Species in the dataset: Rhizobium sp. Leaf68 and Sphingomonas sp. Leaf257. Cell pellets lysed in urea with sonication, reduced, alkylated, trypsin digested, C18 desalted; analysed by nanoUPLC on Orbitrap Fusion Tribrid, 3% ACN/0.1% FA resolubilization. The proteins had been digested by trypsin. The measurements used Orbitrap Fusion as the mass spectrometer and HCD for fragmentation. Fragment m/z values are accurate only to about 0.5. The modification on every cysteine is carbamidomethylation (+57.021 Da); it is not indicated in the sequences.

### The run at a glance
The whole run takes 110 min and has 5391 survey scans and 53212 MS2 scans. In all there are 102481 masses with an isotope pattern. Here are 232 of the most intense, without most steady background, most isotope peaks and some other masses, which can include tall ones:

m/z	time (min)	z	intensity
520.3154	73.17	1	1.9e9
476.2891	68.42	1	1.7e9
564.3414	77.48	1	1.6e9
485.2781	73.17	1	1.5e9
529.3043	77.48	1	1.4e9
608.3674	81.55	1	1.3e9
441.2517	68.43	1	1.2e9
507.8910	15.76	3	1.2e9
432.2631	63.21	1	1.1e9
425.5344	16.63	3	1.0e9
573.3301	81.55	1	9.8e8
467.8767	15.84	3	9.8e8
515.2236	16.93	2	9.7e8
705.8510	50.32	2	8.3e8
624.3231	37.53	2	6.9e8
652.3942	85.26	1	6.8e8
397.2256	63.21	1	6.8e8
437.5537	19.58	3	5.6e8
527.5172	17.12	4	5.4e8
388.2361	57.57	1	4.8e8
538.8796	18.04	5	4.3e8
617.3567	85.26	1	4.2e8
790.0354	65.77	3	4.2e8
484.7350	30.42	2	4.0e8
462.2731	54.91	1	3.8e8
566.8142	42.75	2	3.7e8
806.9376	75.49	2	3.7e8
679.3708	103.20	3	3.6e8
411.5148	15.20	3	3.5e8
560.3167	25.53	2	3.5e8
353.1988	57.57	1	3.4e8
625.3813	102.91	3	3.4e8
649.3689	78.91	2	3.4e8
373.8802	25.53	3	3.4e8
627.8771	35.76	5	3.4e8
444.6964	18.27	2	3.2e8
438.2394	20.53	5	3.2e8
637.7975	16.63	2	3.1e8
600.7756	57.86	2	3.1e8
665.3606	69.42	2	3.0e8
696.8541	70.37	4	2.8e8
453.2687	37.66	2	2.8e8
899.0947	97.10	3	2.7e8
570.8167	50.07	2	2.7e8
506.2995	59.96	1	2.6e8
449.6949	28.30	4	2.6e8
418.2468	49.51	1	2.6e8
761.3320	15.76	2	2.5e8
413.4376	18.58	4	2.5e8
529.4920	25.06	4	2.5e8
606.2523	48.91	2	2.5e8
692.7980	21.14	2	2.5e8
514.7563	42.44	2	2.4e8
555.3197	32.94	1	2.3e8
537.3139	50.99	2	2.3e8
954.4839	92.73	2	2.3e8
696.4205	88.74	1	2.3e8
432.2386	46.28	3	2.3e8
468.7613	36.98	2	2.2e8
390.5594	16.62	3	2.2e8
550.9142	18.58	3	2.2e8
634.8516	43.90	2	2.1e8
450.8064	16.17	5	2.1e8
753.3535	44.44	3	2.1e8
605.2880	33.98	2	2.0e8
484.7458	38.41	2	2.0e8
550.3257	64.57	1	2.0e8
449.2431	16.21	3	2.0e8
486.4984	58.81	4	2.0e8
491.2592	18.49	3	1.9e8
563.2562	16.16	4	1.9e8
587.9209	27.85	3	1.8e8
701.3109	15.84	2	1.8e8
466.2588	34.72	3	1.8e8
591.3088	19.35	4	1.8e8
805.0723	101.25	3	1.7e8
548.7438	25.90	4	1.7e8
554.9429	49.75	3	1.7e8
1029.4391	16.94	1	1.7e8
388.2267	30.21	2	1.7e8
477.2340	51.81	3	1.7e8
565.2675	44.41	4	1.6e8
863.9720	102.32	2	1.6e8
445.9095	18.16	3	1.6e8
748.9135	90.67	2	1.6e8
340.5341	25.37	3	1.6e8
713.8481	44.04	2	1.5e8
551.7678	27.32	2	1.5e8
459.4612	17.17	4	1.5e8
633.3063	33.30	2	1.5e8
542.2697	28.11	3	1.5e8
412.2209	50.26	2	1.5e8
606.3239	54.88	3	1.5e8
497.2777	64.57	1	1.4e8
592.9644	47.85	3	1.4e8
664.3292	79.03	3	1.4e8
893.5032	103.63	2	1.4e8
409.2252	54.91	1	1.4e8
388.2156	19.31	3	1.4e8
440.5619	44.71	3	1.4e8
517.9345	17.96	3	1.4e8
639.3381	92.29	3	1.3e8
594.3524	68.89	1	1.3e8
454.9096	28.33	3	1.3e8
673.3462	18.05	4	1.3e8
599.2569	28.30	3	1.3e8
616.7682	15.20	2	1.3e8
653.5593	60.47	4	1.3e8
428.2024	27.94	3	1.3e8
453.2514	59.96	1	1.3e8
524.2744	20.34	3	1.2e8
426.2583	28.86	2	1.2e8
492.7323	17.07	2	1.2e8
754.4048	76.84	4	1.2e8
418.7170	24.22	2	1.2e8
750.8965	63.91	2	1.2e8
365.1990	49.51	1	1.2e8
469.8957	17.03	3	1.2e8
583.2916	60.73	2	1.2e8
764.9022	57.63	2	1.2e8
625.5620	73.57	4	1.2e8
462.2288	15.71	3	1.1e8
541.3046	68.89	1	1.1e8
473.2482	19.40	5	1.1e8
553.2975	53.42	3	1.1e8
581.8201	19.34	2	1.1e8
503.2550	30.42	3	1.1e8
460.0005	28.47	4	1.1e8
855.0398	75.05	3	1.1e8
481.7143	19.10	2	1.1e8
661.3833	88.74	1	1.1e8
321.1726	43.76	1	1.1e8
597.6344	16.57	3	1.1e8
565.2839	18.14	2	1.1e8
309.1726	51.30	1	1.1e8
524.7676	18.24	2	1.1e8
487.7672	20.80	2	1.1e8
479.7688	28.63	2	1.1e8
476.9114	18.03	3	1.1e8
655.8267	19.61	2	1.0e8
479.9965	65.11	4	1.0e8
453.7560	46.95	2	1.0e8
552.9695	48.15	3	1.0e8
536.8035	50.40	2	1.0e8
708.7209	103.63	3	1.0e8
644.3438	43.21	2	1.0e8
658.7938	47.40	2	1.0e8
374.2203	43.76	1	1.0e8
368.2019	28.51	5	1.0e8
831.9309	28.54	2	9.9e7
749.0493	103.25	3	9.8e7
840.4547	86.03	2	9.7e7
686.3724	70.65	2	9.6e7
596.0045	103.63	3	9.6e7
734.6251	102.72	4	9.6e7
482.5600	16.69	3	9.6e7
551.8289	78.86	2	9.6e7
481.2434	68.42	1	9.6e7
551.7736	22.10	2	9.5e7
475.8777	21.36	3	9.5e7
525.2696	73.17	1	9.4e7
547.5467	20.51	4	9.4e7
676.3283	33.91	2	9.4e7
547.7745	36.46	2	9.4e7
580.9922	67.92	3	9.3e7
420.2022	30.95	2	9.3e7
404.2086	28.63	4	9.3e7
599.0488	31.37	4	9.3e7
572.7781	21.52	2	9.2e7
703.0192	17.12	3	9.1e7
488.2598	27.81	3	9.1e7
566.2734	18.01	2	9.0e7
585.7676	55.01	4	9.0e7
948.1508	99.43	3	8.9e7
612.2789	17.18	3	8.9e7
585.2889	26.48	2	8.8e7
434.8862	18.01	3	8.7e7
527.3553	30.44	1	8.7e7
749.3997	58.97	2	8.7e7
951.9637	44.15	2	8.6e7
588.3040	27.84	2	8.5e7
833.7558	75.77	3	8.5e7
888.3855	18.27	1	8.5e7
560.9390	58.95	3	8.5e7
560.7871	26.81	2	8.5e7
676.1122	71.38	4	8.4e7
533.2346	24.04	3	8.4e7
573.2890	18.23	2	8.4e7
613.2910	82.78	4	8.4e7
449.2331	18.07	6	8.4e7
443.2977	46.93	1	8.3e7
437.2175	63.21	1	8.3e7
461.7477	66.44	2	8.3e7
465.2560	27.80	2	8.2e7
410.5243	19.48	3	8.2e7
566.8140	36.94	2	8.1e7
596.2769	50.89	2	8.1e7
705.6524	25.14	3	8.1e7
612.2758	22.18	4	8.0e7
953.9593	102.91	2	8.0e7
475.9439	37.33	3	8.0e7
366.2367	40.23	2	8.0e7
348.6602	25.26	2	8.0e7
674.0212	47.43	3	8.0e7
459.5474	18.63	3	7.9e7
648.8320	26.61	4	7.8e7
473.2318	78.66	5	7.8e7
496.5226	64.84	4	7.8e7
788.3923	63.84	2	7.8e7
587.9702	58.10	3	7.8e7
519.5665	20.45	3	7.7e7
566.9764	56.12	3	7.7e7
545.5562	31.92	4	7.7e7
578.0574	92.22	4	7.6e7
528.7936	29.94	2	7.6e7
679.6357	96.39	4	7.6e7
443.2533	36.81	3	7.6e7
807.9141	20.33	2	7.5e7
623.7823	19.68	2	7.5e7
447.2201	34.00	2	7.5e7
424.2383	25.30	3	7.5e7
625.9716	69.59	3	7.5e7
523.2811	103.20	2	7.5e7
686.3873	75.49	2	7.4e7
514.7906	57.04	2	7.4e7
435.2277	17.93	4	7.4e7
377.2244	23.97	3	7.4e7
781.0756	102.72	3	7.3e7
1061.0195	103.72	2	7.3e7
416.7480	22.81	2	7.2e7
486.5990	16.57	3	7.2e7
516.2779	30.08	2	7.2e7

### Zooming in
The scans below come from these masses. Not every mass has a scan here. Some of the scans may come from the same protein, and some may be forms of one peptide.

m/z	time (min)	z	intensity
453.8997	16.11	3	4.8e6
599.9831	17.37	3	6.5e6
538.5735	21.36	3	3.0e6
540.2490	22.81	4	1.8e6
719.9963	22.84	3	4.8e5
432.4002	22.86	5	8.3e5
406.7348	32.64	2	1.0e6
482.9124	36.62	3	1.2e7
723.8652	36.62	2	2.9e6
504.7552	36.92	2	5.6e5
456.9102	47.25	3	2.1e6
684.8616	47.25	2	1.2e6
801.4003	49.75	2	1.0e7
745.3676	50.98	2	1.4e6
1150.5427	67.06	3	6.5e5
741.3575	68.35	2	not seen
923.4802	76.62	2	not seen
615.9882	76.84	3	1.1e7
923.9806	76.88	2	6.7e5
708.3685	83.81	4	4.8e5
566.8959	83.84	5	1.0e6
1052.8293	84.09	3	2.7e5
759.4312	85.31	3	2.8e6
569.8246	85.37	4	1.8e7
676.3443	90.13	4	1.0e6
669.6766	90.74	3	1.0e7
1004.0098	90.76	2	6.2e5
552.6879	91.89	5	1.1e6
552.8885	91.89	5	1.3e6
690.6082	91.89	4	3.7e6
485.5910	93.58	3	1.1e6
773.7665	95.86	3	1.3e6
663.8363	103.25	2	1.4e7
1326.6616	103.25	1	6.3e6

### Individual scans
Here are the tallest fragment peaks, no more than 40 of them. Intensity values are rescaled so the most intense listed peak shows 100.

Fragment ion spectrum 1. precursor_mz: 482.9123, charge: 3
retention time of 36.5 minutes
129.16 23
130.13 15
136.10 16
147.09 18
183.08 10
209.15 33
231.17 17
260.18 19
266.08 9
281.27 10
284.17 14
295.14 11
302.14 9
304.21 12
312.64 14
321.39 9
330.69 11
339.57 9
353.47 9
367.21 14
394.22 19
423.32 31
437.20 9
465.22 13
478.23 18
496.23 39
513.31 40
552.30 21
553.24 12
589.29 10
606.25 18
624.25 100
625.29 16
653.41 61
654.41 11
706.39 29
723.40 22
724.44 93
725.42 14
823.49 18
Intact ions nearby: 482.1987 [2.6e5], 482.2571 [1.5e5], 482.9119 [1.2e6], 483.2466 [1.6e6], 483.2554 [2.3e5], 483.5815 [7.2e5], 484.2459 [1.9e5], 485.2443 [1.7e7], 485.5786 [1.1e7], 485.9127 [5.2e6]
Ion assignments:
y1 147.09
y2 260.18
y3 423.32
y4 552.30
y5 653.41
y6 724.44
y7 823.49
b2 209.15
b3 266.08
b4 367.21
b5 496.23
b6 624.25
b6^2 312.64
b7 723.40
y1-H2O 129.16
b5-H2O 478.23
b6-H2O 606.25
y6-H2O or b7-NH3 706.39
imm Y 136.10
b6 13C 625.29
y5 13C 654.41
y6 13C 725.42
Sequence: AHGTEQVATEYLK (99%)
Protein: Sulfate ABC transporter substrate-binding protein (N4G62_06420, A0ABU5LPJ7, Sphingomonas sanguinis)

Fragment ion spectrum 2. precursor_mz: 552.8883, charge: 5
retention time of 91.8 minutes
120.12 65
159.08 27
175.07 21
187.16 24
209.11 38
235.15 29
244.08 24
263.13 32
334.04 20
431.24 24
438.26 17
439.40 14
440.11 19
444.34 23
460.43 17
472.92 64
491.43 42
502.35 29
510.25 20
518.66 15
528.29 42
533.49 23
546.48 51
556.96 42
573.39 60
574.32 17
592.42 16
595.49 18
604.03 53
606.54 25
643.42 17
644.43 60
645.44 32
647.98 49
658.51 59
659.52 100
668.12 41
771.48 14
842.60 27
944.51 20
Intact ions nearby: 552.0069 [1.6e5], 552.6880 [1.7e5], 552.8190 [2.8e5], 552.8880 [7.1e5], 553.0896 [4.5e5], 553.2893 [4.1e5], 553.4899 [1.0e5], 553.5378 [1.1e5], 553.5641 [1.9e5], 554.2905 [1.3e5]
Ion assignments:
y1 175.07
y3 431.24
y4 502.35
y5 573.39
y6 644.43
y8^2 444.34
y9 944.51
y9^2 472.92
y10^2 546.48
y11^2 604.03
y12^2 668.12
b2 209.11
b5 528.29
b9^2 491.43
b11^2 606.54
b12^3 438.26
b14^3 518.66
b5-H2O 510.25
b12-H2O^2 647.98
b10^2 or b15^3 556.96
imm F 120.12
imm W 159.08
y5 13C 574.32
y6 13C 645.44
Sequence: HAATFPKLDMVTIQDFGGWAAAQKR selected as M+1 (99%)
Protein: Sulfate ABC transporter substrate-binding protein (N4G62_06420, A0ABU5LPJ7, Sphingomonas sanguinis)

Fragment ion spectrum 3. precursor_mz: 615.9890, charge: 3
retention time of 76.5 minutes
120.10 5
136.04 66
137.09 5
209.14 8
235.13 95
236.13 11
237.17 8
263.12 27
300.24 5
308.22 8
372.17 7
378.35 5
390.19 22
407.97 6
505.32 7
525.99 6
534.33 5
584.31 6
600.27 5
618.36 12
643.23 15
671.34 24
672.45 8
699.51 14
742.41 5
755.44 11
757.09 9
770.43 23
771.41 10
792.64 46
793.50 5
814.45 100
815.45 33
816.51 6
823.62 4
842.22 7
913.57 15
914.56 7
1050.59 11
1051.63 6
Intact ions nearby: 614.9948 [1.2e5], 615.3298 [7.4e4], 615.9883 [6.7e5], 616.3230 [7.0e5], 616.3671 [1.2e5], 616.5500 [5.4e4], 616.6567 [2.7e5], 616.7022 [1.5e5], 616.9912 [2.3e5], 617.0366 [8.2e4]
Ion assignments:
y4 390.19
y5 505.32
y6 618.36
y8 814.45
y8^2 407.97
y9 913.57
y10 1050.59
y10^2 525.99
y12^2 643.23
y13^2 699.51
y14^2 757.09
y15^2 792.64
y16^2 842.22
b2 263.12
b12^2 671.34
y4-H2O 372.17
y6-H2O 600.27
a2 235.13
a5 534.33
imm Y 136.04
y8 13C 815.45
y9 13C 914.56
y10 13C 1051.63
Sequence: YVADLYAHVPVLDSGAR (99%)
Protein: Sulfate ABC transporter substrate-binding protein (N4G62_06420, A0ABU5LPJ7, Sphingomonas sanguinis)

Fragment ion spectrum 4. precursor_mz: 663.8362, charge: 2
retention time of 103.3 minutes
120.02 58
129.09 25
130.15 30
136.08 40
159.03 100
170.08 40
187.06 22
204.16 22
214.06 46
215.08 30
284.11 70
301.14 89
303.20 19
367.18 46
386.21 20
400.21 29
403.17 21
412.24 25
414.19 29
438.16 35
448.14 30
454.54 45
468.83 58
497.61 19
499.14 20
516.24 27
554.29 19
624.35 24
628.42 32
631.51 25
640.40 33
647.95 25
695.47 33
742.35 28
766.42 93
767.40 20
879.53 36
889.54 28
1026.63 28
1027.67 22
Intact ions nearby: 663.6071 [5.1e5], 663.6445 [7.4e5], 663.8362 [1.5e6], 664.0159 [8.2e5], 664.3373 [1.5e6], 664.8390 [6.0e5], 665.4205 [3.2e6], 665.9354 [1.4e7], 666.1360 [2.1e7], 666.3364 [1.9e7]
Ion assignments:
y2 204.16
y3 367.18
y4 438.16
y5 624.35
y6 695.47
y7 766.42
y8 879.53
y9 1026.63
b2 301.14
b3 448.14
b7 889.54
y1-H2O 129.09
y1-NH3 130.15
y2-NH3 187.06
b2-NH3 284.11
imm F 120.02
imm Y 136.08
y7 13C 767.40
y9 13C 1027.67
Sequence: WNFLAAWAYGK (99%)
Protein: Sulfate ABC transporter substrate-binding protein (N4G62_06420, A0ABU5LPJ7, Sphingomonas sanguinis)

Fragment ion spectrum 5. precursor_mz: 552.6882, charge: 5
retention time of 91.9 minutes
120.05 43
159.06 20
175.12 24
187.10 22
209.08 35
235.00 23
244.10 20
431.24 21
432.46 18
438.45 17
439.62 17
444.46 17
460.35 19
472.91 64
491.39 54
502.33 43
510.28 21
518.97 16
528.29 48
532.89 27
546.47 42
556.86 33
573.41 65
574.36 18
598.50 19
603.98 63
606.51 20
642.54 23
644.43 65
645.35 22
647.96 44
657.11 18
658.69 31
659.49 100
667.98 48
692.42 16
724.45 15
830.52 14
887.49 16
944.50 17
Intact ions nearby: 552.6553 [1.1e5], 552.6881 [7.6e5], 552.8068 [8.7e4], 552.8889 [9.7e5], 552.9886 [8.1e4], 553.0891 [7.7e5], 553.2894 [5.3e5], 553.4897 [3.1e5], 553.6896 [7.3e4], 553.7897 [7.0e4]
Ion assignments:
y1 175.12
y3 431.24
y4 502.33
y5 573.41
y6 644.43
y7 830.52
y8 887.49
y8^2 444.46
y9 944.50
y9^2 472.91
y10^2 546.47
y11^2 603.98
y12^2 667.98
y13^2 724.45
b2 209.08
b5 528.29
b9^2 491.39
b10^2 556.86
b11^2 606.51
b12^2 657.11
b12^3 438.45
b14^3 518.97
b5-H2O 510.28
b12-H2O^2 647.96
imm F 120.05
imm W 159.06
y5 13C 574.36
y6 13C 645.35
Sequence: HAATFPKLDMVTIQDFGGWAAAQKR (99%)
Protein: Sulfate ABC transporter substrate-binding protein (N4G62_06420, A0ABU5LPJ7, Sphingomonas sanguinis)

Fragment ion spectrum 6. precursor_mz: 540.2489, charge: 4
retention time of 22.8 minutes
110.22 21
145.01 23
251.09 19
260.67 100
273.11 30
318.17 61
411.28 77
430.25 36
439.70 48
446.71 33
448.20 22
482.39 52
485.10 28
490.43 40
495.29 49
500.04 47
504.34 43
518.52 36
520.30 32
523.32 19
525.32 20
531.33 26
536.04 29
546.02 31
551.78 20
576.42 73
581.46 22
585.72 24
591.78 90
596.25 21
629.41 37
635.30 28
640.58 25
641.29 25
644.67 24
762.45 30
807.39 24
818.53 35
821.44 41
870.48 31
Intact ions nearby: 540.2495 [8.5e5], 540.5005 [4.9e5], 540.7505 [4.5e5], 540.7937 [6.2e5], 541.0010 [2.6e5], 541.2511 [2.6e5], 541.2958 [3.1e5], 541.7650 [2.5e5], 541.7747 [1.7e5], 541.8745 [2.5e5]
Ion assignments:
y4 520.30
y4^2 260.67
y5 635.30
y5^2 318.17
y7 807.39
y8^2 439.70
y11^2 576.42
y12^2 644.67
y12^3 430.25
y15^2 818.53
y15^3 546.02
y16^3 591.78
y17^3 629.41
b2 145.01
b3 273.11
b5 523.32
b8 870.48
b9^2 504.34
b12^2 640.58
b15^2 762.45
precursor-H2O^4 536.04
imm H 110.22
Sequence: SGQLHALYHASDAGDDGCRK (99%)
Protein: Transcription terminating nucleic-acid-binding protein (NS319_18980, A0A147IKX1, Sphingomonas sanguinis)

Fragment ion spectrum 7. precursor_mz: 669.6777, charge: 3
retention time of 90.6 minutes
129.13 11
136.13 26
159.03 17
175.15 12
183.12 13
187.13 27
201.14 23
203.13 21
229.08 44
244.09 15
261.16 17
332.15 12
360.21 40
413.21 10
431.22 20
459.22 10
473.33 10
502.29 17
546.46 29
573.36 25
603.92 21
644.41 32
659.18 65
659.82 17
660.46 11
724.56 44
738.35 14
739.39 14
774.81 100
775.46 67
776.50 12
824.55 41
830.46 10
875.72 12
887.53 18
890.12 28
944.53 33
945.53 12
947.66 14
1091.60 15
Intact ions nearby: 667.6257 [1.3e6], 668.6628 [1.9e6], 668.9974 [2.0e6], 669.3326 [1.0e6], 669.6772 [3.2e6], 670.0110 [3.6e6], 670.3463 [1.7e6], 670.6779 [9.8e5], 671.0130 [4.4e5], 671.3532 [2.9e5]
Compared with scan 5, this peptide measures about 752.39 Da lighter. The peaks in common include scan 5's y5, y6, y7, y8, y9, y10^2, y11^2 and y13^2.
Ion assignments:
y1 175.15
y4 502.29
y5 573.36
y6 644.41
y7 830.46
y8 887.53
y9 944.53
y10 1091.60
y10^2 546.46
y11^2 603.92
y13^2 724.56
y14^2 774.81
y15^2 824.55
y16^2 890.12
y17^2 947.66
b2 229.08
b3 360.21
b4 459.22
y3-H2O 413.21
a2 201.14
a3 332.15
y3 or a4 431.22
imm W 159.03
y9 13C 945.53
Sequence: LDMVTIQDFGGWAAAQKR (99%)
Protein: Sulfate ABC transporter substrate-binding protein (N4G62_06420, A0ABU5LPJ7, Sphingomonas sanguinis)

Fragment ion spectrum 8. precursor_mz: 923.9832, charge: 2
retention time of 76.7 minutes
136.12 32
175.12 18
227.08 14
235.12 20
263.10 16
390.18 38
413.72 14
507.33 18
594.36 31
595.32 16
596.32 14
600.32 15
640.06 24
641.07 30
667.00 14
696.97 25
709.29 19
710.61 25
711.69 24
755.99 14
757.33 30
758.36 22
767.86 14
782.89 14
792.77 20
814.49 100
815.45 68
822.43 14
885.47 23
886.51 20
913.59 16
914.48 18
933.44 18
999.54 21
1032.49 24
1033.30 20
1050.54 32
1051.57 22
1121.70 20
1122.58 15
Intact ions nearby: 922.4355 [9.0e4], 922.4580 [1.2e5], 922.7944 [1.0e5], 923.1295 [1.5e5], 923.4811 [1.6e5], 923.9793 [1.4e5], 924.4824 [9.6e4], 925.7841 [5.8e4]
Ion assignments:
y1 175.12
y4 390.18
y8 814.49
y9 913.59
y10 1050.54
y11 1121.70
y14^2 757.33
b2 263.10
b8 933.44
b9 1032.49
y6-H2O 600.32
a2 235.12
precursor-H2O^2 914.48
y8 13C 815.45
y10 13C 1051.57
y11 13C 1122.58
Sequence: YVADLYAHVPVLDSGAR selected as M+1 (99%)
Protein: Sulfate ABC transporter substrate-binding protein (N4G62_06420, A0ABU5LPJ7, Sphingomonas sanguinis)

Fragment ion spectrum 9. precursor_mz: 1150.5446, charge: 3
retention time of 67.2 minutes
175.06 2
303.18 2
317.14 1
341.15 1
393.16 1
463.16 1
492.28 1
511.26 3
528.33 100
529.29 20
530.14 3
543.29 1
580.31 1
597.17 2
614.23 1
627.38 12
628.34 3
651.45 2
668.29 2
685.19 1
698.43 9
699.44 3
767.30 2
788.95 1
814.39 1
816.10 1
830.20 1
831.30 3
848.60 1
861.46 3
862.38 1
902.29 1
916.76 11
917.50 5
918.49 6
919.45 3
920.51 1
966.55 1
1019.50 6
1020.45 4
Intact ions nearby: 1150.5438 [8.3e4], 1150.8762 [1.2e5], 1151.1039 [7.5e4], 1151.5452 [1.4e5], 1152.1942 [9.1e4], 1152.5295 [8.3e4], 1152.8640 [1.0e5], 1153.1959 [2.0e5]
Ion assignments: no ion series assigned
Sequence: no confident match

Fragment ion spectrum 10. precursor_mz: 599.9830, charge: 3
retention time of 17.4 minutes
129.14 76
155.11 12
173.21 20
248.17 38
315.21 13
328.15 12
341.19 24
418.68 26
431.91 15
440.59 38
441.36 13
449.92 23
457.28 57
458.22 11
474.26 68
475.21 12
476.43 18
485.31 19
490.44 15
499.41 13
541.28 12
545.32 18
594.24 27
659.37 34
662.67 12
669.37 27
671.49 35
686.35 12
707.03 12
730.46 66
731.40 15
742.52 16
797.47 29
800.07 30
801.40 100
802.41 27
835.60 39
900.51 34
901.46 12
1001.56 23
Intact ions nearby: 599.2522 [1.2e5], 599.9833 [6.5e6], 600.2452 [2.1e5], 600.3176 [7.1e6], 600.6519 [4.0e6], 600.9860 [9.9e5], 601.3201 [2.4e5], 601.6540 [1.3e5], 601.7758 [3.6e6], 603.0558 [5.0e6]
Ion assignments: no ion series assigned
Sequence: none found

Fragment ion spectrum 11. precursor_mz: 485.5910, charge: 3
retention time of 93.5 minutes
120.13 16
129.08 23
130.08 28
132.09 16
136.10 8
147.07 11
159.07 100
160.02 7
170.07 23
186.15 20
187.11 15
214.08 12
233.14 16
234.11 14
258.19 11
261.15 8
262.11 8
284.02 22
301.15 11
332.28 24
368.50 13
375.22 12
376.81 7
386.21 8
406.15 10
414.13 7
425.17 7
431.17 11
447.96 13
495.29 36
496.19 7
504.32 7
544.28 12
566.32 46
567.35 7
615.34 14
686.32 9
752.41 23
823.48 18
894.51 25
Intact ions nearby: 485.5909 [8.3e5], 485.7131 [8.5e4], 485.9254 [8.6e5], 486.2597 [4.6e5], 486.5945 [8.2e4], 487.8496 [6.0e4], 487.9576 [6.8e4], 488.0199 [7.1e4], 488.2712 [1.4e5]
Against scan 4, the neutral mass is about 128.09 Da heavier. The peaks in common include scan 4's b2. Moved by the same mass: scan 4's y2 to 332.28 (y3 here), y3 to 495.29 (y4 here), y4 to 566.32 (y5 here), y5 to 752.41 (y6 here), y6 to 823.48 (y7 here).
Ion assignments:
y1 147.07
y3 332.28
y4 495.29
y5 566.32
y6 752.41
y6^2 376.81
y7 823.48
y8 894.51
y8^2 447.96
y9^2 504.32
b2 301.15
y1-H2O 129.08
y1-NH3 130.08
y2-NH3 258.19
b3-NH3 431.17
b4-NH3 544.28
b5-NH3 615.34
b6-NH3 686.32
b2-NH3 or y5^2 284.02
imm F 120.13
imm Y 136.10
imm W 159.07
y4 13C 496.19
y5 13C 567.35
Sequence: WNFLAAWAYGKK (99%)
Protein: Sulfate ABC transporter substrate-binding protein (N4G62_06420, A0ABU5LPJ7, Sphingomonas sanguinis)

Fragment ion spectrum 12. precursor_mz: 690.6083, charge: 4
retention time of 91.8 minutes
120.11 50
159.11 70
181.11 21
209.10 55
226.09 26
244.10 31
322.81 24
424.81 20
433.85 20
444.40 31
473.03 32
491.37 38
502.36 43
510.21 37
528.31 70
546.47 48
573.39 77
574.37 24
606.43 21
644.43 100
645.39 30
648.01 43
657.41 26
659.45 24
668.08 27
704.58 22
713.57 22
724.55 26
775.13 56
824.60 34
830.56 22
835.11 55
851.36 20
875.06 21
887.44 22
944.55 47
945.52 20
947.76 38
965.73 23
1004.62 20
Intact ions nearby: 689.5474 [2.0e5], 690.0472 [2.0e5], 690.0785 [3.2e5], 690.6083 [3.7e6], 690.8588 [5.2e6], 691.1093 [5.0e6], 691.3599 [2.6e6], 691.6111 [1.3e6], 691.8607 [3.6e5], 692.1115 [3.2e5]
Same neutral mass as scan 5, at another charge and at about the same time. Shared peaks include scan 5's y7, y8, y8^2, y9, y9^2, y10^2, y12^2 and y13^2.
Ion assignments:
y4 502.36
y5 573.39
y6 644.43
y6^2 322.81
y7 830.56
y8 887.44
y8^2 444.40
y9 944.55
y9^2 473.03
y10^2 546.47
y12^2 668.08
y13^2 724.55
y14^2 775.13
y15^2 824.60
y17^2 947.76
y23^3 851.36
y24^3 875.06
b2 209.10
b5 528.31
b8^2 433.85
b9^2 491.37
b11^2 606.43
b13^2 713.57
b15^2 835.11
b18^2 965.73
b12-H2O^2 648.01
b13-H2O^2 704.58
a2 181.11
imm F 120.11
imm W 159.11
y5 13C 574.37
y6 13C 645.39
y9 13C 945.52
Sequence: HAATFPKLDMVTIQDFGGWAAAQKR (99%)
Protein: Sulfate ABC transporter substrate-binding protein (N4G62_06420, A0ABU5LPJ7, Sphingomonas sanguinis)

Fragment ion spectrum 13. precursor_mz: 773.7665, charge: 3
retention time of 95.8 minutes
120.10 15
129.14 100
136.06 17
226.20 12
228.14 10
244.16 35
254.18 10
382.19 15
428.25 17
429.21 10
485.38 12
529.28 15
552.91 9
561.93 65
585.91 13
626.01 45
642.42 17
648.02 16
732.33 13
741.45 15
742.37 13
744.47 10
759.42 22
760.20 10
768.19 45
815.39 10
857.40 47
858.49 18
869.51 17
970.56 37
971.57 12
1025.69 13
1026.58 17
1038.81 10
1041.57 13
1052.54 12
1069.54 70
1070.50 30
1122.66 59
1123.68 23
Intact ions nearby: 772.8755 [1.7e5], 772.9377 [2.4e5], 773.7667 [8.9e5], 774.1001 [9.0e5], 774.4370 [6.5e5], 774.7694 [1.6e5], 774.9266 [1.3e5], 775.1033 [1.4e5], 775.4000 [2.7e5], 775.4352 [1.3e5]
Ion assignments:
y2 244.16
y4 428.25
y5 529.28
y6 642.42
y7 741.45
y8 869.51
y10 1025.69
y11 1122.66
y11^2 561.93
y12^2 626.01
y14^2 732.33
b7 857.40
b8 970.56
b9 1069.54
b11^2 648.02
b19^2 1038.81
y1-H2O 129.14
y2-H2O 226.20
y11-H2O^2 552.91
b9-NH3 1052.54
a9 1041.57
b7 13C 858.49
b8 13C 971.57
b9 13C 1070.50
y11 13C 1123.68
Sequence: (carb)-GIRDWADLVKPGVQVITPSPK (55%) or anything else (45%)
Protein: Sulfate ABC transporter substrate-binding protein (N4G62_06420, A0ABU5LPJ7, Sphingomonas sanguinis), if the peptide is right

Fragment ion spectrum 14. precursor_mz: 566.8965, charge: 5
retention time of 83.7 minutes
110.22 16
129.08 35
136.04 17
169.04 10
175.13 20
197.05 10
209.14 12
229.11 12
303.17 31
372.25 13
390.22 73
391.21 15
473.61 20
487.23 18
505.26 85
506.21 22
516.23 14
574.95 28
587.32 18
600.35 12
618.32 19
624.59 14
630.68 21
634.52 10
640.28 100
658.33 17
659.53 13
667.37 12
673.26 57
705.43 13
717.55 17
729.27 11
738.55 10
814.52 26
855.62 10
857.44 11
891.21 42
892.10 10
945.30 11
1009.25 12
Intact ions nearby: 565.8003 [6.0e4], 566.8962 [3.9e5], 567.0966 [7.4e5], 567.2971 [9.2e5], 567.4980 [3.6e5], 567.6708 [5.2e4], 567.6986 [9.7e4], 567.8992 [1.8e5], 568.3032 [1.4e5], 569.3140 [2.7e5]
Against scan 3, the neutral mass is about 984.50 Da heavier. Recurring here: that scan's y4, y5, y6 and y8.
Ion assignments:
y1 175.13
y3 303.17
y4 390.22
y5 505.26
y6 618.32
y8 814.52
b3^2 129.08
b6 516.23
b7 587.32
b8 658.33
b9 729.27
b10 857.44
b12^2 574.95
b13^2 624.59
b15^2 717.55
b17^2 855.62
b18^2 891.21
b20^2 1009.25
b20^3 673.26
b21^3 705.43
b22^3 738.55
y4-H2O 372.25
y5-H2O 487.23
y6-H2O 600.35
y2-NH3 or a3 229.11
b8-H2O or b19^3 640.28
imm H 110.22
imm Y 136.04
y4 13C 391.21
y5 13C 506.21
Sequence: KAGGSDAAAQKYVADLYAHVPVLDSGAR (99%)
Protein: Sulfate ABC transporter substrate-binding protein (N4G62_06420, A0ABU5LPJ7, Sphingomonas sanguinis)

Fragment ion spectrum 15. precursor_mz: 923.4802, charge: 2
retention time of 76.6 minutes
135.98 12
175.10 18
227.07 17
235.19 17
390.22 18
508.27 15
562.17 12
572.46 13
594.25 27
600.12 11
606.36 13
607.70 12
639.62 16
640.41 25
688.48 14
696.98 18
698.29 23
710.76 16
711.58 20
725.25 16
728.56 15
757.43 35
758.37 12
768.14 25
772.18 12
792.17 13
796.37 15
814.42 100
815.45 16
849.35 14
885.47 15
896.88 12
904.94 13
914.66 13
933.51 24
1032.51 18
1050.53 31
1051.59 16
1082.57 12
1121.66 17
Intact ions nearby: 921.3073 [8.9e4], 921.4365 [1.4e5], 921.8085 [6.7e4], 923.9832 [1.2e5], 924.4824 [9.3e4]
Same neutral mass as scan 3, at another charge and at about the same time. Shared peaks include scan 3's y4, y8 and y10.
Ion assignments:
y1 175.10
y4 390.22
y8 814.42
y10 1050.53
y11 1121.66
b5 562.17
b6 725.25
b7 796.37
b8 933.51
b9 1032.51
a2 235.19
precursor-H2O^2 914.66
y8 13C 815.45
y10 13C 1051.59
Sequence: YVADLYAHVPVLDSGAR (99%)
Protein: Sulfate ABC transporter substrate-binding protein (N4G62_06420, A0ABU5LPJ7, Sphingomonas sanguinis)

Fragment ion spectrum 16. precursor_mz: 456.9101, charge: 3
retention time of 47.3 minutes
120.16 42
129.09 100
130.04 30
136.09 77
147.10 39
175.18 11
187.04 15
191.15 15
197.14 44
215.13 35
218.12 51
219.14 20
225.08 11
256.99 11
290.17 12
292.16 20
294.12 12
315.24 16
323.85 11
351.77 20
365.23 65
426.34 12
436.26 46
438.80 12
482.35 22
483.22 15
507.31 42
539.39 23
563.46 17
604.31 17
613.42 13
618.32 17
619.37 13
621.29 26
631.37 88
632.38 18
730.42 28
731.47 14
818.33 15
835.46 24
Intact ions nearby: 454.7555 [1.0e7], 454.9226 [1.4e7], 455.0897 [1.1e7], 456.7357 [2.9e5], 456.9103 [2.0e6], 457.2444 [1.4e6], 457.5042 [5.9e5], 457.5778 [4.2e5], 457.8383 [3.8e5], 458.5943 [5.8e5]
Ion assignments:
y1 147.10
y2 218.12
y3 365.23
y4 436.26
y5 507.31
y8 835.46
y9^2 482.35
y1-H2O 129.09
y6-NH3 604.31
b2-H2O 225.08
b5-H2O 631.37
b6-H2O 730.42
a2 215.13
y6 or a5 621.29
imm F 120.16
imm Y 136.09
b5-H2O 13C 632.38
b6-H2O 13C 731.47
Sequence: ELYKDVNAAFAK (99%)
Protein: Sulfate ABC transporter substrate-binding protein (N4G62_06420, A0ABU5LPJ7, Sphingomonas sanguinis)

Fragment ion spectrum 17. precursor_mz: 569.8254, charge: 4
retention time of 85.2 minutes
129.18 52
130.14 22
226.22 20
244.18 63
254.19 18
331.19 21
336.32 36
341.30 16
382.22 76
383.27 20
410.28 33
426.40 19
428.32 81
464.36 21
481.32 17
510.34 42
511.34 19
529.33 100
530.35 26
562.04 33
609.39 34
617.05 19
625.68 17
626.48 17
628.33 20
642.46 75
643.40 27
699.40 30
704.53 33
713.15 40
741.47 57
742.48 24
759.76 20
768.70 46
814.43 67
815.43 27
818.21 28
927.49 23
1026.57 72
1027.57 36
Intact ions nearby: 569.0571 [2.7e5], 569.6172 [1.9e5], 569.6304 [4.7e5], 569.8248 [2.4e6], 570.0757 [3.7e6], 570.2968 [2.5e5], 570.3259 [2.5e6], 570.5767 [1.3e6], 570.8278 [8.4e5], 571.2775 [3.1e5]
Ion assignments:
y2 244.18
y3 331.19
y4 428.32
y5 529.33
y6 642.46
y7 741.47
y11^2 562.04
b5 628.33
b6 699.40
b7 814.43
b8 927.49
b8^2 464.36
b9 1026.57
b13^2 704.53
b14^2 768.70
b15^2 818.21
y1-H2O 129.18
y2-H2O 226.22
y12-H2O^2 or b17^3 617.05
y5 13C 530.35
y6 13C 643.40
y7 13C 742.48
b7 13C 815.43
b9 13C 1027.57
Sequence: GIRDWADLVKPGVQVITPSPK (99%)
Protein: Sulfate ABC transporter substrate-binding protein (N4G62_06420, A0ABU5LPJ7, Sphingomonas sanguinis)

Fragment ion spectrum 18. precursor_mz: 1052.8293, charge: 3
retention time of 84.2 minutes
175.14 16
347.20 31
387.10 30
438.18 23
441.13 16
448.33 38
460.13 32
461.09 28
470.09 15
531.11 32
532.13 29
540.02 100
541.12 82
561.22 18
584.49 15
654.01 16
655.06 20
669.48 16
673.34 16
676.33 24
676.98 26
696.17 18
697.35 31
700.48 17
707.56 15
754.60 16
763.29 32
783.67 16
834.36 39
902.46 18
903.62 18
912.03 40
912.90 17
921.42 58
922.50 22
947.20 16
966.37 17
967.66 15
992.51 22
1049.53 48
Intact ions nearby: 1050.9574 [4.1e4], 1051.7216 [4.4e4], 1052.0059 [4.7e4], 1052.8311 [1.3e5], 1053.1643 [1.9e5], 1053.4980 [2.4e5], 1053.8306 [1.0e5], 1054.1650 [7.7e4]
Ion assignments:
y1 175.14
y3 347.20
y4 448.33
y5 561.22
y6 676.33
y7 763.29
y8 834.36
y9 921.42
y10 992.51
y11 1049.53
y16^2 783.67
y18^2 912.03
b5 697.35
b8 966.37
b17^2 947.20
b16-H2O^2 902.46
y9 13C 922.50
Sequence: WLHFIGPDPVATPCETASQGASASDITGDR (99%)
Protein: Transcription terminating nucleic-acid-binding protein (NS319_18980, A0A147IKX1, Sphingomonas sanguinis)

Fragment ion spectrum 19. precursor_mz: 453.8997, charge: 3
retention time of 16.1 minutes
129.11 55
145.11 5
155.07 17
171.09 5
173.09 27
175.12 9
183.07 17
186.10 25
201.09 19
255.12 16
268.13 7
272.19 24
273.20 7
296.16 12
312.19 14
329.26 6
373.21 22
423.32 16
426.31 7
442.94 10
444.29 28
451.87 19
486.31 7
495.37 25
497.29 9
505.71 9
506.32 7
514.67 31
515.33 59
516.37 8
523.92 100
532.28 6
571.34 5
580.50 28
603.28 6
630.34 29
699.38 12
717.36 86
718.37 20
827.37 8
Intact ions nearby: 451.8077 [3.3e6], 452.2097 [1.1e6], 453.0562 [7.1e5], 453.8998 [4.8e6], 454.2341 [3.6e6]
Ion assignments: no ion series assigned
Sequence: no peptide assigned

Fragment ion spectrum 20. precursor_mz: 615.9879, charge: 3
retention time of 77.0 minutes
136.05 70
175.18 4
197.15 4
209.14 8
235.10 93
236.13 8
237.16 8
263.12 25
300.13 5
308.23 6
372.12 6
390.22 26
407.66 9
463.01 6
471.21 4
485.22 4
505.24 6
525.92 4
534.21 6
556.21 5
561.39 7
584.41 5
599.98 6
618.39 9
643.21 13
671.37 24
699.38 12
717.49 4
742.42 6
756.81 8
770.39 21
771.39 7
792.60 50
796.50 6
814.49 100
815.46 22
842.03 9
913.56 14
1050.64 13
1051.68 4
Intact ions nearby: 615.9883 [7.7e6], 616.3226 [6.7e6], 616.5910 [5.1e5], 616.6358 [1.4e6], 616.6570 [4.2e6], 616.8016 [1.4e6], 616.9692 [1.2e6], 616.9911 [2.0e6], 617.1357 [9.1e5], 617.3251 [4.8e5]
The same precursor as scan 3 and at about the same time. Recurring here: that scan's y8^2, y9, y10, y10^2, y12^2, y14^2, y15^2 and y16^2.
Ion assignments:
y1 175.18
y4 390.22
y5 505.24
y6 618.39
y7 717.49
y8 814.49
y8^2 407.66
y9 913.56
y10 1050.64
y10^2 525.92
y11^2 561.39
y12^2 643.21
y14^2 756.81
y15^2 792.60
y16^2 842.03
b2 263.12
b12^2 671.37
a2 235.10
y13^2 or y7-H2O 699.38
imm Y 136.05
y8 13C 815.46
y10 13C 1051.68
Sequence: YVADLYAHVPVLDSGAR (99%)
Protein: Sulfate ABC transporter substrate-binding protein (N4G62_06420, A0ABU5LPJ7, Sphingomonas sanguinis)

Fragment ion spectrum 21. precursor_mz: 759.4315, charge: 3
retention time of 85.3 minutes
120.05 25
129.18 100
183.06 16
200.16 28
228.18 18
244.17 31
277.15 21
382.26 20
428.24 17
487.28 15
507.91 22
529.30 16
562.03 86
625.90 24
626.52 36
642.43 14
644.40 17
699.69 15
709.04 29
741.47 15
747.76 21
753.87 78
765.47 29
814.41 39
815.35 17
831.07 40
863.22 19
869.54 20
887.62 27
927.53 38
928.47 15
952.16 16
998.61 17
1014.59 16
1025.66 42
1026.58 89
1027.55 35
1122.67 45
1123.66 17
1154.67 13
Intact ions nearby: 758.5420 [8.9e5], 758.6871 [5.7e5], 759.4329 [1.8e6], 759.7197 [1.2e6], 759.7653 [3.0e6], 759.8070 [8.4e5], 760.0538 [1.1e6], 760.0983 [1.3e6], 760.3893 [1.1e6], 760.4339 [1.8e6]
The same neutral mass as scan 17, at another charge and at about the same time. The peaks in common include scan 17's b8, b9, y2, y4, y5, y6, y7 and y11^2.
Ion assignments:
y2 244.17
y4 428.24
y5 529.30
y6 642.43
y7 741.47
y8 869.54
y10 1025.66
y11 1122.67
y11^2 562.03
y12^2 625.90
b7 814.41
b8 927.53
b9 1026.58
b10 1154.67
b11^2 626.52
y1-H2O 129.18
a9 998.61
b7 13C 815.35
b8 13C 928.47
b9 13C 1027.55
y11 13C 1123.66
Sequence: GIRDWADLVKPGVQVITPSPK (99%)
Protein: Sulfate ABC transporter substrate-binding protein (N4G62_06420, A0ABU5LPJ7, Sphingomonas sanguinis)

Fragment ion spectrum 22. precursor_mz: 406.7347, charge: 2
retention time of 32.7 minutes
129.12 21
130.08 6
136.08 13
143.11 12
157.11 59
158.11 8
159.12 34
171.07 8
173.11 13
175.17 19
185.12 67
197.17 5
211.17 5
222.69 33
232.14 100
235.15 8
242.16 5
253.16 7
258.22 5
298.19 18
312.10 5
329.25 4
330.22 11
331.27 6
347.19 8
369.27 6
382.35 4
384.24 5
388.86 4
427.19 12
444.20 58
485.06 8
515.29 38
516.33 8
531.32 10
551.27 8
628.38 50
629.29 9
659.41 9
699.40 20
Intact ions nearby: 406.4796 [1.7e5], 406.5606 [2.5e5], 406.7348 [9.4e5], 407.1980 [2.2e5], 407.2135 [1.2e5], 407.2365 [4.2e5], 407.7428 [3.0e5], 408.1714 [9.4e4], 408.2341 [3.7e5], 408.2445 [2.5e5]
Ion assignments:
y1 175.17
y2 232.14
y3 347.19
y4 444.20
y4^2 222.69
y5 515.29
y5^2 258.22
y6 628.38
y7 699.40
b2 185.12
b3 298.19
b4 369.27
y3-H2O 329.25
y3-NH3 330.22
y4-NH3 427.19
a2 157.11
y5 13C 516.33
y6 13C 629.29
Sequence: LALAPDGR (99%)
Protein: Transcription terminating nucleic-acid-binding protein (NS319_18980, A0A147IKX1, Sphingomonas sanguinis)

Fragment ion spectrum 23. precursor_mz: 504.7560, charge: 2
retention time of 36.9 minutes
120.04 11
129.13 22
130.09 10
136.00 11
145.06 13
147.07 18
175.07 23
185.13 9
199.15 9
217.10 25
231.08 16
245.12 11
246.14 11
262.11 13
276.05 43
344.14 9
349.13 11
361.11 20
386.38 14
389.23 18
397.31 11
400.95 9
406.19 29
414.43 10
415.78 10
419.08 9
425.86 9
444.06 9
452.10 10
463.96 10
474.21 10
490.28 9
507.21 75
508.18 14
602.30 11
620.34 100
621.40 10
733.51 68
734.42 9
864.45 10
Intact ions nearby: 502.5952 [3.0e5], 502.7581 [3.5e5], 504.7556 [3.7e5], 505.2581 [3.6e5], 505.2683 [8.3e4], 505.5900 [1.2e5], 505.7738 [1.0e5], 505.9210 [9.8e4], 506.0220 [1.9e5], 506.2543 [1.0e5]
Ion assignments:
y1 147.07
y2 262.11
y3 349.13
y4 406.19
y5 507.21
y6 620.34
y7 733.51
y8 864.45
b2 145.06
b3 276.05
b4 389.23
y1-H2O 129.13
y6-H2O 602.30
a4 361.11
y2-NH3 or y5-H2O^2 245.12
y5 13C 508.18
y6 13C 621.40
y7 13C 734.42
Sequence: SGMLLTGSDK (99%)
Protein: Transcription terminating nucleic-acid-binding protein (NS319_18980, A0A147IKX1, Sphingomonas sanguinis)

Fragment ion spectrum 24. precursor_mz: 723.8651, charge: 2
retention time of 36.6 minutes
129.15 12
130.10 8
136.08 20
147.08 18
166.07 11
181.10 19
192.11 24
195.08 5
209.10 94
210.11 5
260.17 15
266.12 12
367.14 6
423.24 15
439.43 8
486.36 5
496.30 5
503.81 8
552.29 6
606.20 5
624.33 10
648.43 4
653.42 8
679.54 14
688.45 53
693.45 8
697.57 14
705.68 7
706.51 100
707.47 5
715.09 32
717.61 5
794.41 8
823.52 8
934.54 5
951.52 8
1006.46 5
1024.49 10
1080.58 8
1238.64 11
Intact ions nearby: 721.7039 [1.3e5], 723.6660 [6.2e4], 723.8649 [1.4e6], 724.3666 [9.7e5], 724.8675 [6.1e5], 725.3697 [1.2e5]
Same neutral mass as scan 1, at another charge and at about the same time. Shared peaks include that scan's b5, b6, y1, y2, y3, y4, y5 and y7.
Ion assignments:
y1 147.08
y2 260.17
y3 423.24
y4 552.29
y5 653.42
y7 823.52
y8 951.52
y9 1080.58
y11 1238.64
y12^2 688.45
b2 209.10
b3 266.12
b4 367.14
b5 496.30
b6 624.33
b8 794.41
b10 1024.49
y1-H2O 129.15
y8-NH3 934.54
y12-H2O^2 679.54
b2-NH3 192.11
b6-H2O 606.20
b10-H2O 1006.46
b10-H2O^2 503.81
a2 181.10
precursor-H2O^2 715.09
imm Y 136.08
Sequence: AHGTEQVATEYLK (99%)
Protein: Sulfate ABC transporter substrate-binding protein (N4G62_06420, A0ABU5LPJ7, Sphingomonas sanguinis)

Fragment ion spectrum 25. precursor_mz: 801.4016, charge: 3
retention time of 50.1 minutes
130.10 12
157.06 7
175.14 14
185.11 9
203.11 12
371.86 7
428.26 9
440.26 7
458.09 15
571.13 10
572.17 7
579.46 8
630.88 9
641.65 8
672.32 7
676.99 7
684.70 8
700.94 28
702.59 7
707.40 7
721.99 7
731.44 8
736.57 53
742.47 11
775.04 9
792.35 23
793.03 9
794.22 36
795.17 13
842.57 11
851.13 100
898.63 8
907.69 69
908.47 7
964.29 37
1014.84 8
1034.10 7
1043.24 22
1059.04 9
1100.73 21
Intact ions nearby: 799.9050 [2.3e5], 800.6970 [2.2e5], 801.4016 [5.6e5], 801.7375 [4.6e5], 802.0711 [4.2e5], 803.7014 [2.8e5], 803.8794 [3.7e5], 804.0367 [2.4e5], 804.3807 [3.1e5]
Ion assignments:
y1 175.14
y4 428.26
y7 742.47
y7^2 371.86
y13^2 672.32
y14^2 700.94
y15^2 736.57
y16^2 794.22
y17^2 851.13
y18^2 907.69
y19^2 964.29
y20^2 1014.84
y20^3 676.99
y21^2 1043.24
y22^2 1100.73
b2 203.11
y18-H2O^2 898.63
y21-H2O^2 1034.10
b2-H2O 185.11
b5-H2O 458.09
Sequence: TTDGTLINDAGTGNTLDASRPGVR (99%)
Protein: Glycogen debranching protein (NS258_12430, A0A147J736, Sphingomonas sanguinis)

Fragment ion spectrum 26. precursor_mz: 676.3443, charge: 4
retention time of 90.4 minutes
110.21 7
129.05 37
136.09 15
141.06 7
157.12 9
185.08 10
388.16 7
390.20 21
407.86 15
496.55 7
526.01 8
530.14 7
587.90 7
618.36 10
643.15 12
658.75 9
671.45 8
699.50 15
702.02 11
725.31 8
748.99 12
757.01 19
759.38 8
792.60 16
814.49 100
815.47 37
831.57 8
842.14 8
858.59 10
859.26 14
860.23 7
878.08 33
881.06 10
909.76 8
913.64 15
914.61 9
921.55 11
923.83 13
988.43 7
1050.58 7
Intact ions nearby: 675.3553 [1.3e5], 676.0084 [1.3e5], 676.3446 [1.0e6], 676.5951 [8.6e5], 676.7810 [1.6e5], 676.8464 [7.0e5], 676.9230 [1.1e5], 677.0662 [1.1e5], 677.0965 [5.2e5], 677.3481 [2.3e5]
Compared with scan 14, the neutral mass is about 128.10 Da lighter. Recurring here: scan 14's y4, y6 and y8. Shifted by that mass: that scan's b6 to 388.16 (b5 here), b8 to 530.14 (b7 here).
Ion assignments:
y4 390.20
y6 618.36
y8 814.49
y8^2 407.86
y9 913.64
y10 1050.58
y10^2 526.01
y12^2 643.15
y14^2 757.01
y15^2 792.60
y16^2 842.14
y17^2 923.83
y18^3 658.75
y20^3 725.31
y26^3 878.08
b2 129.05
b5 388.16
b7 530.14
y1-H2O 157.12
y13^2 or y7-H2O 699.50
imm H 110.21
imm Y 136.09
y8 13C 815.47
y9 13C 914.61
Sequence: AGGSDAAAQKYVADLYAHVPVLDSGAR (99%)
Protein: Sulfate ABC transporter substrate-binding protein (N4G62_06420, A0ABU5LPJ7, Sphingomonas sanguinis)

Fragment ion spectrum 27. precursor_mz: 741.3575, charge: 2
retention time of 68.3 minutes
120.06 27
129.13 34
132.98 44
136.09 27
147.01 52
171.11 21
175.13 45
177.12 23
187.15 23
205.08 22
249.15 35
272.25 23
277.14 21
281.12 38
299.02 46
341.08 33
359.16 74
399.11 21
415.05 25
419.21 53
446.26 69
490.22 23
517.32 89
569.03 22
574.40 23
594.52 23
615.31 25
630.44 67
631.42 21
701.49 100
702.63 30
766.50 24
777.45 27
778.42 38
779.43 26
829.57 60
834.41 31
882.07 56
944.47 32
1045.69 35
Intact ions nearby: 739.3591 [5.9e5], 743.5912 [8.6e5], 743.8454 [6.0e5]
Ion assignments:
y1 175.13
y3 359.16
y4 446.26
y5 517.32
y6 630.44
y7 701.49
y8 829.57
y9 944.47
y10 1045.69
b2 277.14
y11-H2O^2 594.52
b3-H2O 419.21
a2 249.15
imm F 120.06
y6 13C 631.42
y7 13C 702.63
Sequence: EFCTDQALASALR (99%)
Protein: TetR family transcriptional regulator (HKX05_06600, A0A147J366, Sphingomonas sanguinis)

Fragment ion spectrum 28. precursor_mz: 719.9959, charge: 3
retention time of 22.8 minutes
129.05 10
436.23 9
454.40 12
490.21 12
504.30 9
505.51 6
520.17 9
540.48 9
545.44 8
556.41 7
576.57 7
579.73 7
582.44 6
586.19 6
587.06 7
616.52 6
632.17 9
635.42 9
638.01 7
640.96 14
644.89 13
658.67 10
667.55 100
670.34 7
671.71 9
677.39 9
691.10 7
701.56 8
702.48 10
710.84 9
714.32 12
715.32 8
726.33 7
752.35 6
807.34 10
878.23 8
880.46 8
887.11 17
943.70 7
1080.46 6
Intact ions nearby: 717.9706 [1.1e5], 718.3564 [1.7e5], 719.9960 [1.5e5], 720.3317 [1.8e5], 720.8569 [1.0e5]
The same neutral mass as scan 6, at another charge and at about the same time. Recurring here: scan 6's b9^2, b12^2, y4, y5, y7, y11^2 and y12^2.
Ion assignments:
y4 520.17
y5 635.42
y7 807.34
y10 1080.46
y11^2 576.57
y12^2 644.89
y13^2 726.33
y16^2 887.11
y17^2 943.70
y19^3 691.10
b9^2 504.30
b12^2 640.96
y1-H2O 129.05
b13-H2O^2 667.55
b12-H2O^2 or b12-NH3^2 632.17
precursor-H2O^3 714.32
Sequence: SGQLHALYHASDAGDDGCRK (99%)
Protein: Transcription terminating nucleic-acid-binding protein (NS319_18980, A0A147IKX1, Sphingomonas sanguinis)

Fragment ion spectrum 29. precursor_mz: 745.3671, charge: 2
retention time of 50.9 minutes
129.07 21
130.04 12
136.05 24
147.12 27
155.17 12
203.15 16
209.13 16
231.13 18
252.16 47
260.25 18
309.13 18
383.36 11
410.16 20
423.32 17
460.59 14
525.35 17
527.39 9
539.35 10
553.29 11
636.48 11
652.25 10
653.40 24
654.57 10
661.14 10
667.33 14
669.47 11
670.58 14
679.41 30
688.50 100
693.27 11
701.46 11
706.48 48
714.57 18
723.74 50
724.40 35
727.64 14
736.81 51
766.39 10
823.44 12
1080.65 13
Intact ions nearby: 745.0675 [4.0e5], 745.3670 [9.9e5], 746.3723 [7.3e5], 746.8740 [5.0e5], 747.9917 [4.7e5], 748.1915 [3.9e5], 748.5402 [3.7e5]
Relative to scan 24, this peptide measures about 43.00 Da heavier. The peaks in common include that scan's y1, y2, y3, y5, y7, y9 and y12^2. Shifted by that mass: scan 24's b2 to 252.16, b3 to 309.13, b4 to 410.16, b5 to 539.35, b6 to 667.33.
Ion assignments:
y1 147.12
y2 260.25
y3 423.32
y5 653.40
y6 724.40
y7 823.44
y9 1080.65
y12^2 688.50
b2 252.16
b3 309.13
b4 410.16
b5 539.35
b6 667.33
b7 766.39
y1-H2O 129.07
y12-H2O^2 679.41
precursor-H2O^2 736.81
imm Y 136.05
y5 13C 654.57
Sequence: (carb)-AHGTEQVATEYLK (85%) or anything else (15%)
Protein: Sulfate ABC transporter substrate-binding protein (N4G62_06420, A0ABU5LPJ7, Sphingomonas sanguinis)

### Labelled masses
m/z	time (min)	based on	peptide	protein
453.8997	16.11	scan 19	unknown	-
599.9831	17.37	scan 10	unknown	-
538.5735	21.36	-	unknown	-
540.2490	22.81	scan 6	SGQLHALYHASDAGDDGCRK	Transcription terminating nucleic-acid-binding protein (A0A147IKX1)
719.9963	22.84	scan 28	SGQLHALYHASDAGDDGCRK	Transcription terminating nucleic-acid-binding protein (A0A147IKX1)
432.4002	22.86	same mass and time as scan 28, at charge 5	SGQLHALYHASDAGDDGCRK	Transcription terminating nucleic-acid-binding protein (A0A147IKX1)
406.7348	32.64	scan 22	LALAPDGR	Transcription terminating nucleic-acid-binding protein (A0A147IKX1)
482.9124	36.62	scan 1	AHGTEQVATEYLK	Sulfate ABC transporter substrate-binding protein (A0ABU5LPJ7)
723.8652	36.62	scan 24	AHGTEQVATEYLK	Sulfate ABC transporter substrate-binding protein (A0ABU5LPJ7)
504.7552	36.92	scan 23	SGMLLTGSDK	Transcription terminating nucleic-acid-binding protein (A0A147IKX1)
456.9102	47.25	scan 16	ELYKDVNAAFAK	Sulfate ABC transporter substrate-binding protein (A0ABU5LPJ7)
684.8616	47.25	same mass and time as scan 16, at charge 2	ELYKDVNAAFAK	Sulfate ABC transporter substrate-binding protein (A0ABU5LPJ7)
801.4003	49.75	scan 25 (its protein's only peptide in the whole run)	TTDGTLINDAGTGNTLDASRPGVR	Glycogen debranching protein (A0A147J736) (rests on one peptide)
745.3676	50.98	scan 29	(carb)-AHGTEQVATEYLK	Sulfate ABC transporter substrate-binding protein (A0ABU5LPJ7)
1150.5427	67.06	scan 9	unknown	-
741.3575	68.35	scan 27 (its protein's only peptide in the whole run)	EFCTDQALASALR	TetR family transcriptional regulator (A0A147J366) (rests on one peptide)
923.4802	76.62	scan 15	YVADLYAHVPVLDSGAR	Sulfate ABC transporter substrate-binding protein (A0ABU5LPJ7)
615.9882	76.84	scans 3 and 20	YVADLYAHVPVLDSGAR	Sulfate ABC transporter substrate-binding protein (A0ABU5LPJ7)
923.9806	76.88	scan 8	YVADLYAHVPVLDSGAR selected as M+1	Sulfate ABC transporter substrate-binding protein (A0ABU5LPJ7)
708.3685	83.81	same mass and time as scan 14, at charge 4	KAGGSDAAAQKYVADLYAHVPVLDSGAR	Sulfate ABC transporter substrate-binding protein (A0ABU5LPJ7)
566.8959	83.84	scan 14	KAGGSDAAAQKYVADLYAHVPVLDSGAR	Sulfate ABC transporter substrate-binding protein (A0ABU5LPJ7)
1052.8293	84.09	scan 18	WLHFIGPDPVATPCETASQGASASDITGDR	Transcription terminating nucleic-acid-binding protein (A0A147IKX1)
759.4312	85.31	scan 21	GIRDWADLVKPGVQVITPSPK	Sulfate ABC transporter substrate-binding protein (A0ABU5LPJ7)
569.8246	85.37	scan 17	GIRDWADLVKPGVQVITPSPK	Sulfate ABC transporter substrate-binding protein (A0ABU5LPJ7)
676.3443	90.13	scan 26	AGGSDAAAQKYVADLYAHVPVLDSGAR	Sulfate ABC transporter substrate-binding protein (A0ABU5LPJ7)
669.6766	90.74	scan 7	LDMVTIQDFGGWAAAQKR	Sulfate ABC transporter substrate-binding protein (A0ABU5LPJ7)
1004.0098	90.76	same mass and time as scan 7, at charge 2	LDMVTIQDFGGWAAAQKR	Sulfate ABC transporter substrate-binding protein (A0ABU5LPJ7)
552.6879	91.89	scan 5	HAATFPKLDMVTIQDFGGWAAAQKR	Sulfate ABC transporter substrate-binding protein (A0ABU5LPJ7)
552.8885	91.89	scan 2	HAATFPKLDMVTIQDFGGWAAAQKR selected as M+1	Sulfate ABC transporter substrate-binding protein (A0ABU5LPJ7)
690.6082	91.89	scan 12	HAATFPKLDMVTIQDFGGWAAAQKR	Sulfate ABC transporter substrate-binding protein (A0ABU5LPJ7)
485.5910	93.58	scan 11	WNFLAAWAYGKK	Sulfate ABC transporter substrate-binding protein (A0ABU5LPJ7)
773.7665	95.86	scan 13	(carb)-GIRDWADLVKPGVQVITPSPK (uncertain)	Sulfate ABC transporter substrate-binding protein (A0ABU5LPJ7), if the peptide is right
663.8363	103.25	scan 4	WNFLAAWAYGK	Sulfate ABC transporter substrate-binding protein (A0ABU5LPJ7)
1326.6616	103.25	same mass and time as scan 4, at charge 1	WNFLAAWAYGK	Sulfate ABC transporter substrate-binding protein (A0ABU5LPJ7)

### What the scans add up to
- Scans 1, 2, 3, 4, 5, 7, 8, 11, 12, 14, 15, 16, 17, 20, 21, 24, 26 and 29: 10 peptides of Sulfate ABC transporter substrate-binding protein (N4G62_06420, A0ABU5LPJ7, Sphingomonas sanguinis). These scans cover residues 32-43, 126-146, 153-191, 249-261 and 288-312 of its 331 residues. Scan 13 may belong here too.
- Scans 6, 18, 22, 23 and 28: 4 peptides of Transcription terminating nucleic-acid-binding protein (NS319_18980, A0A147IKX1, Sphingomonas sanguinis). These scans cover residues 23-30, 103-112, 119-138 and 196-225 of its 235 residues.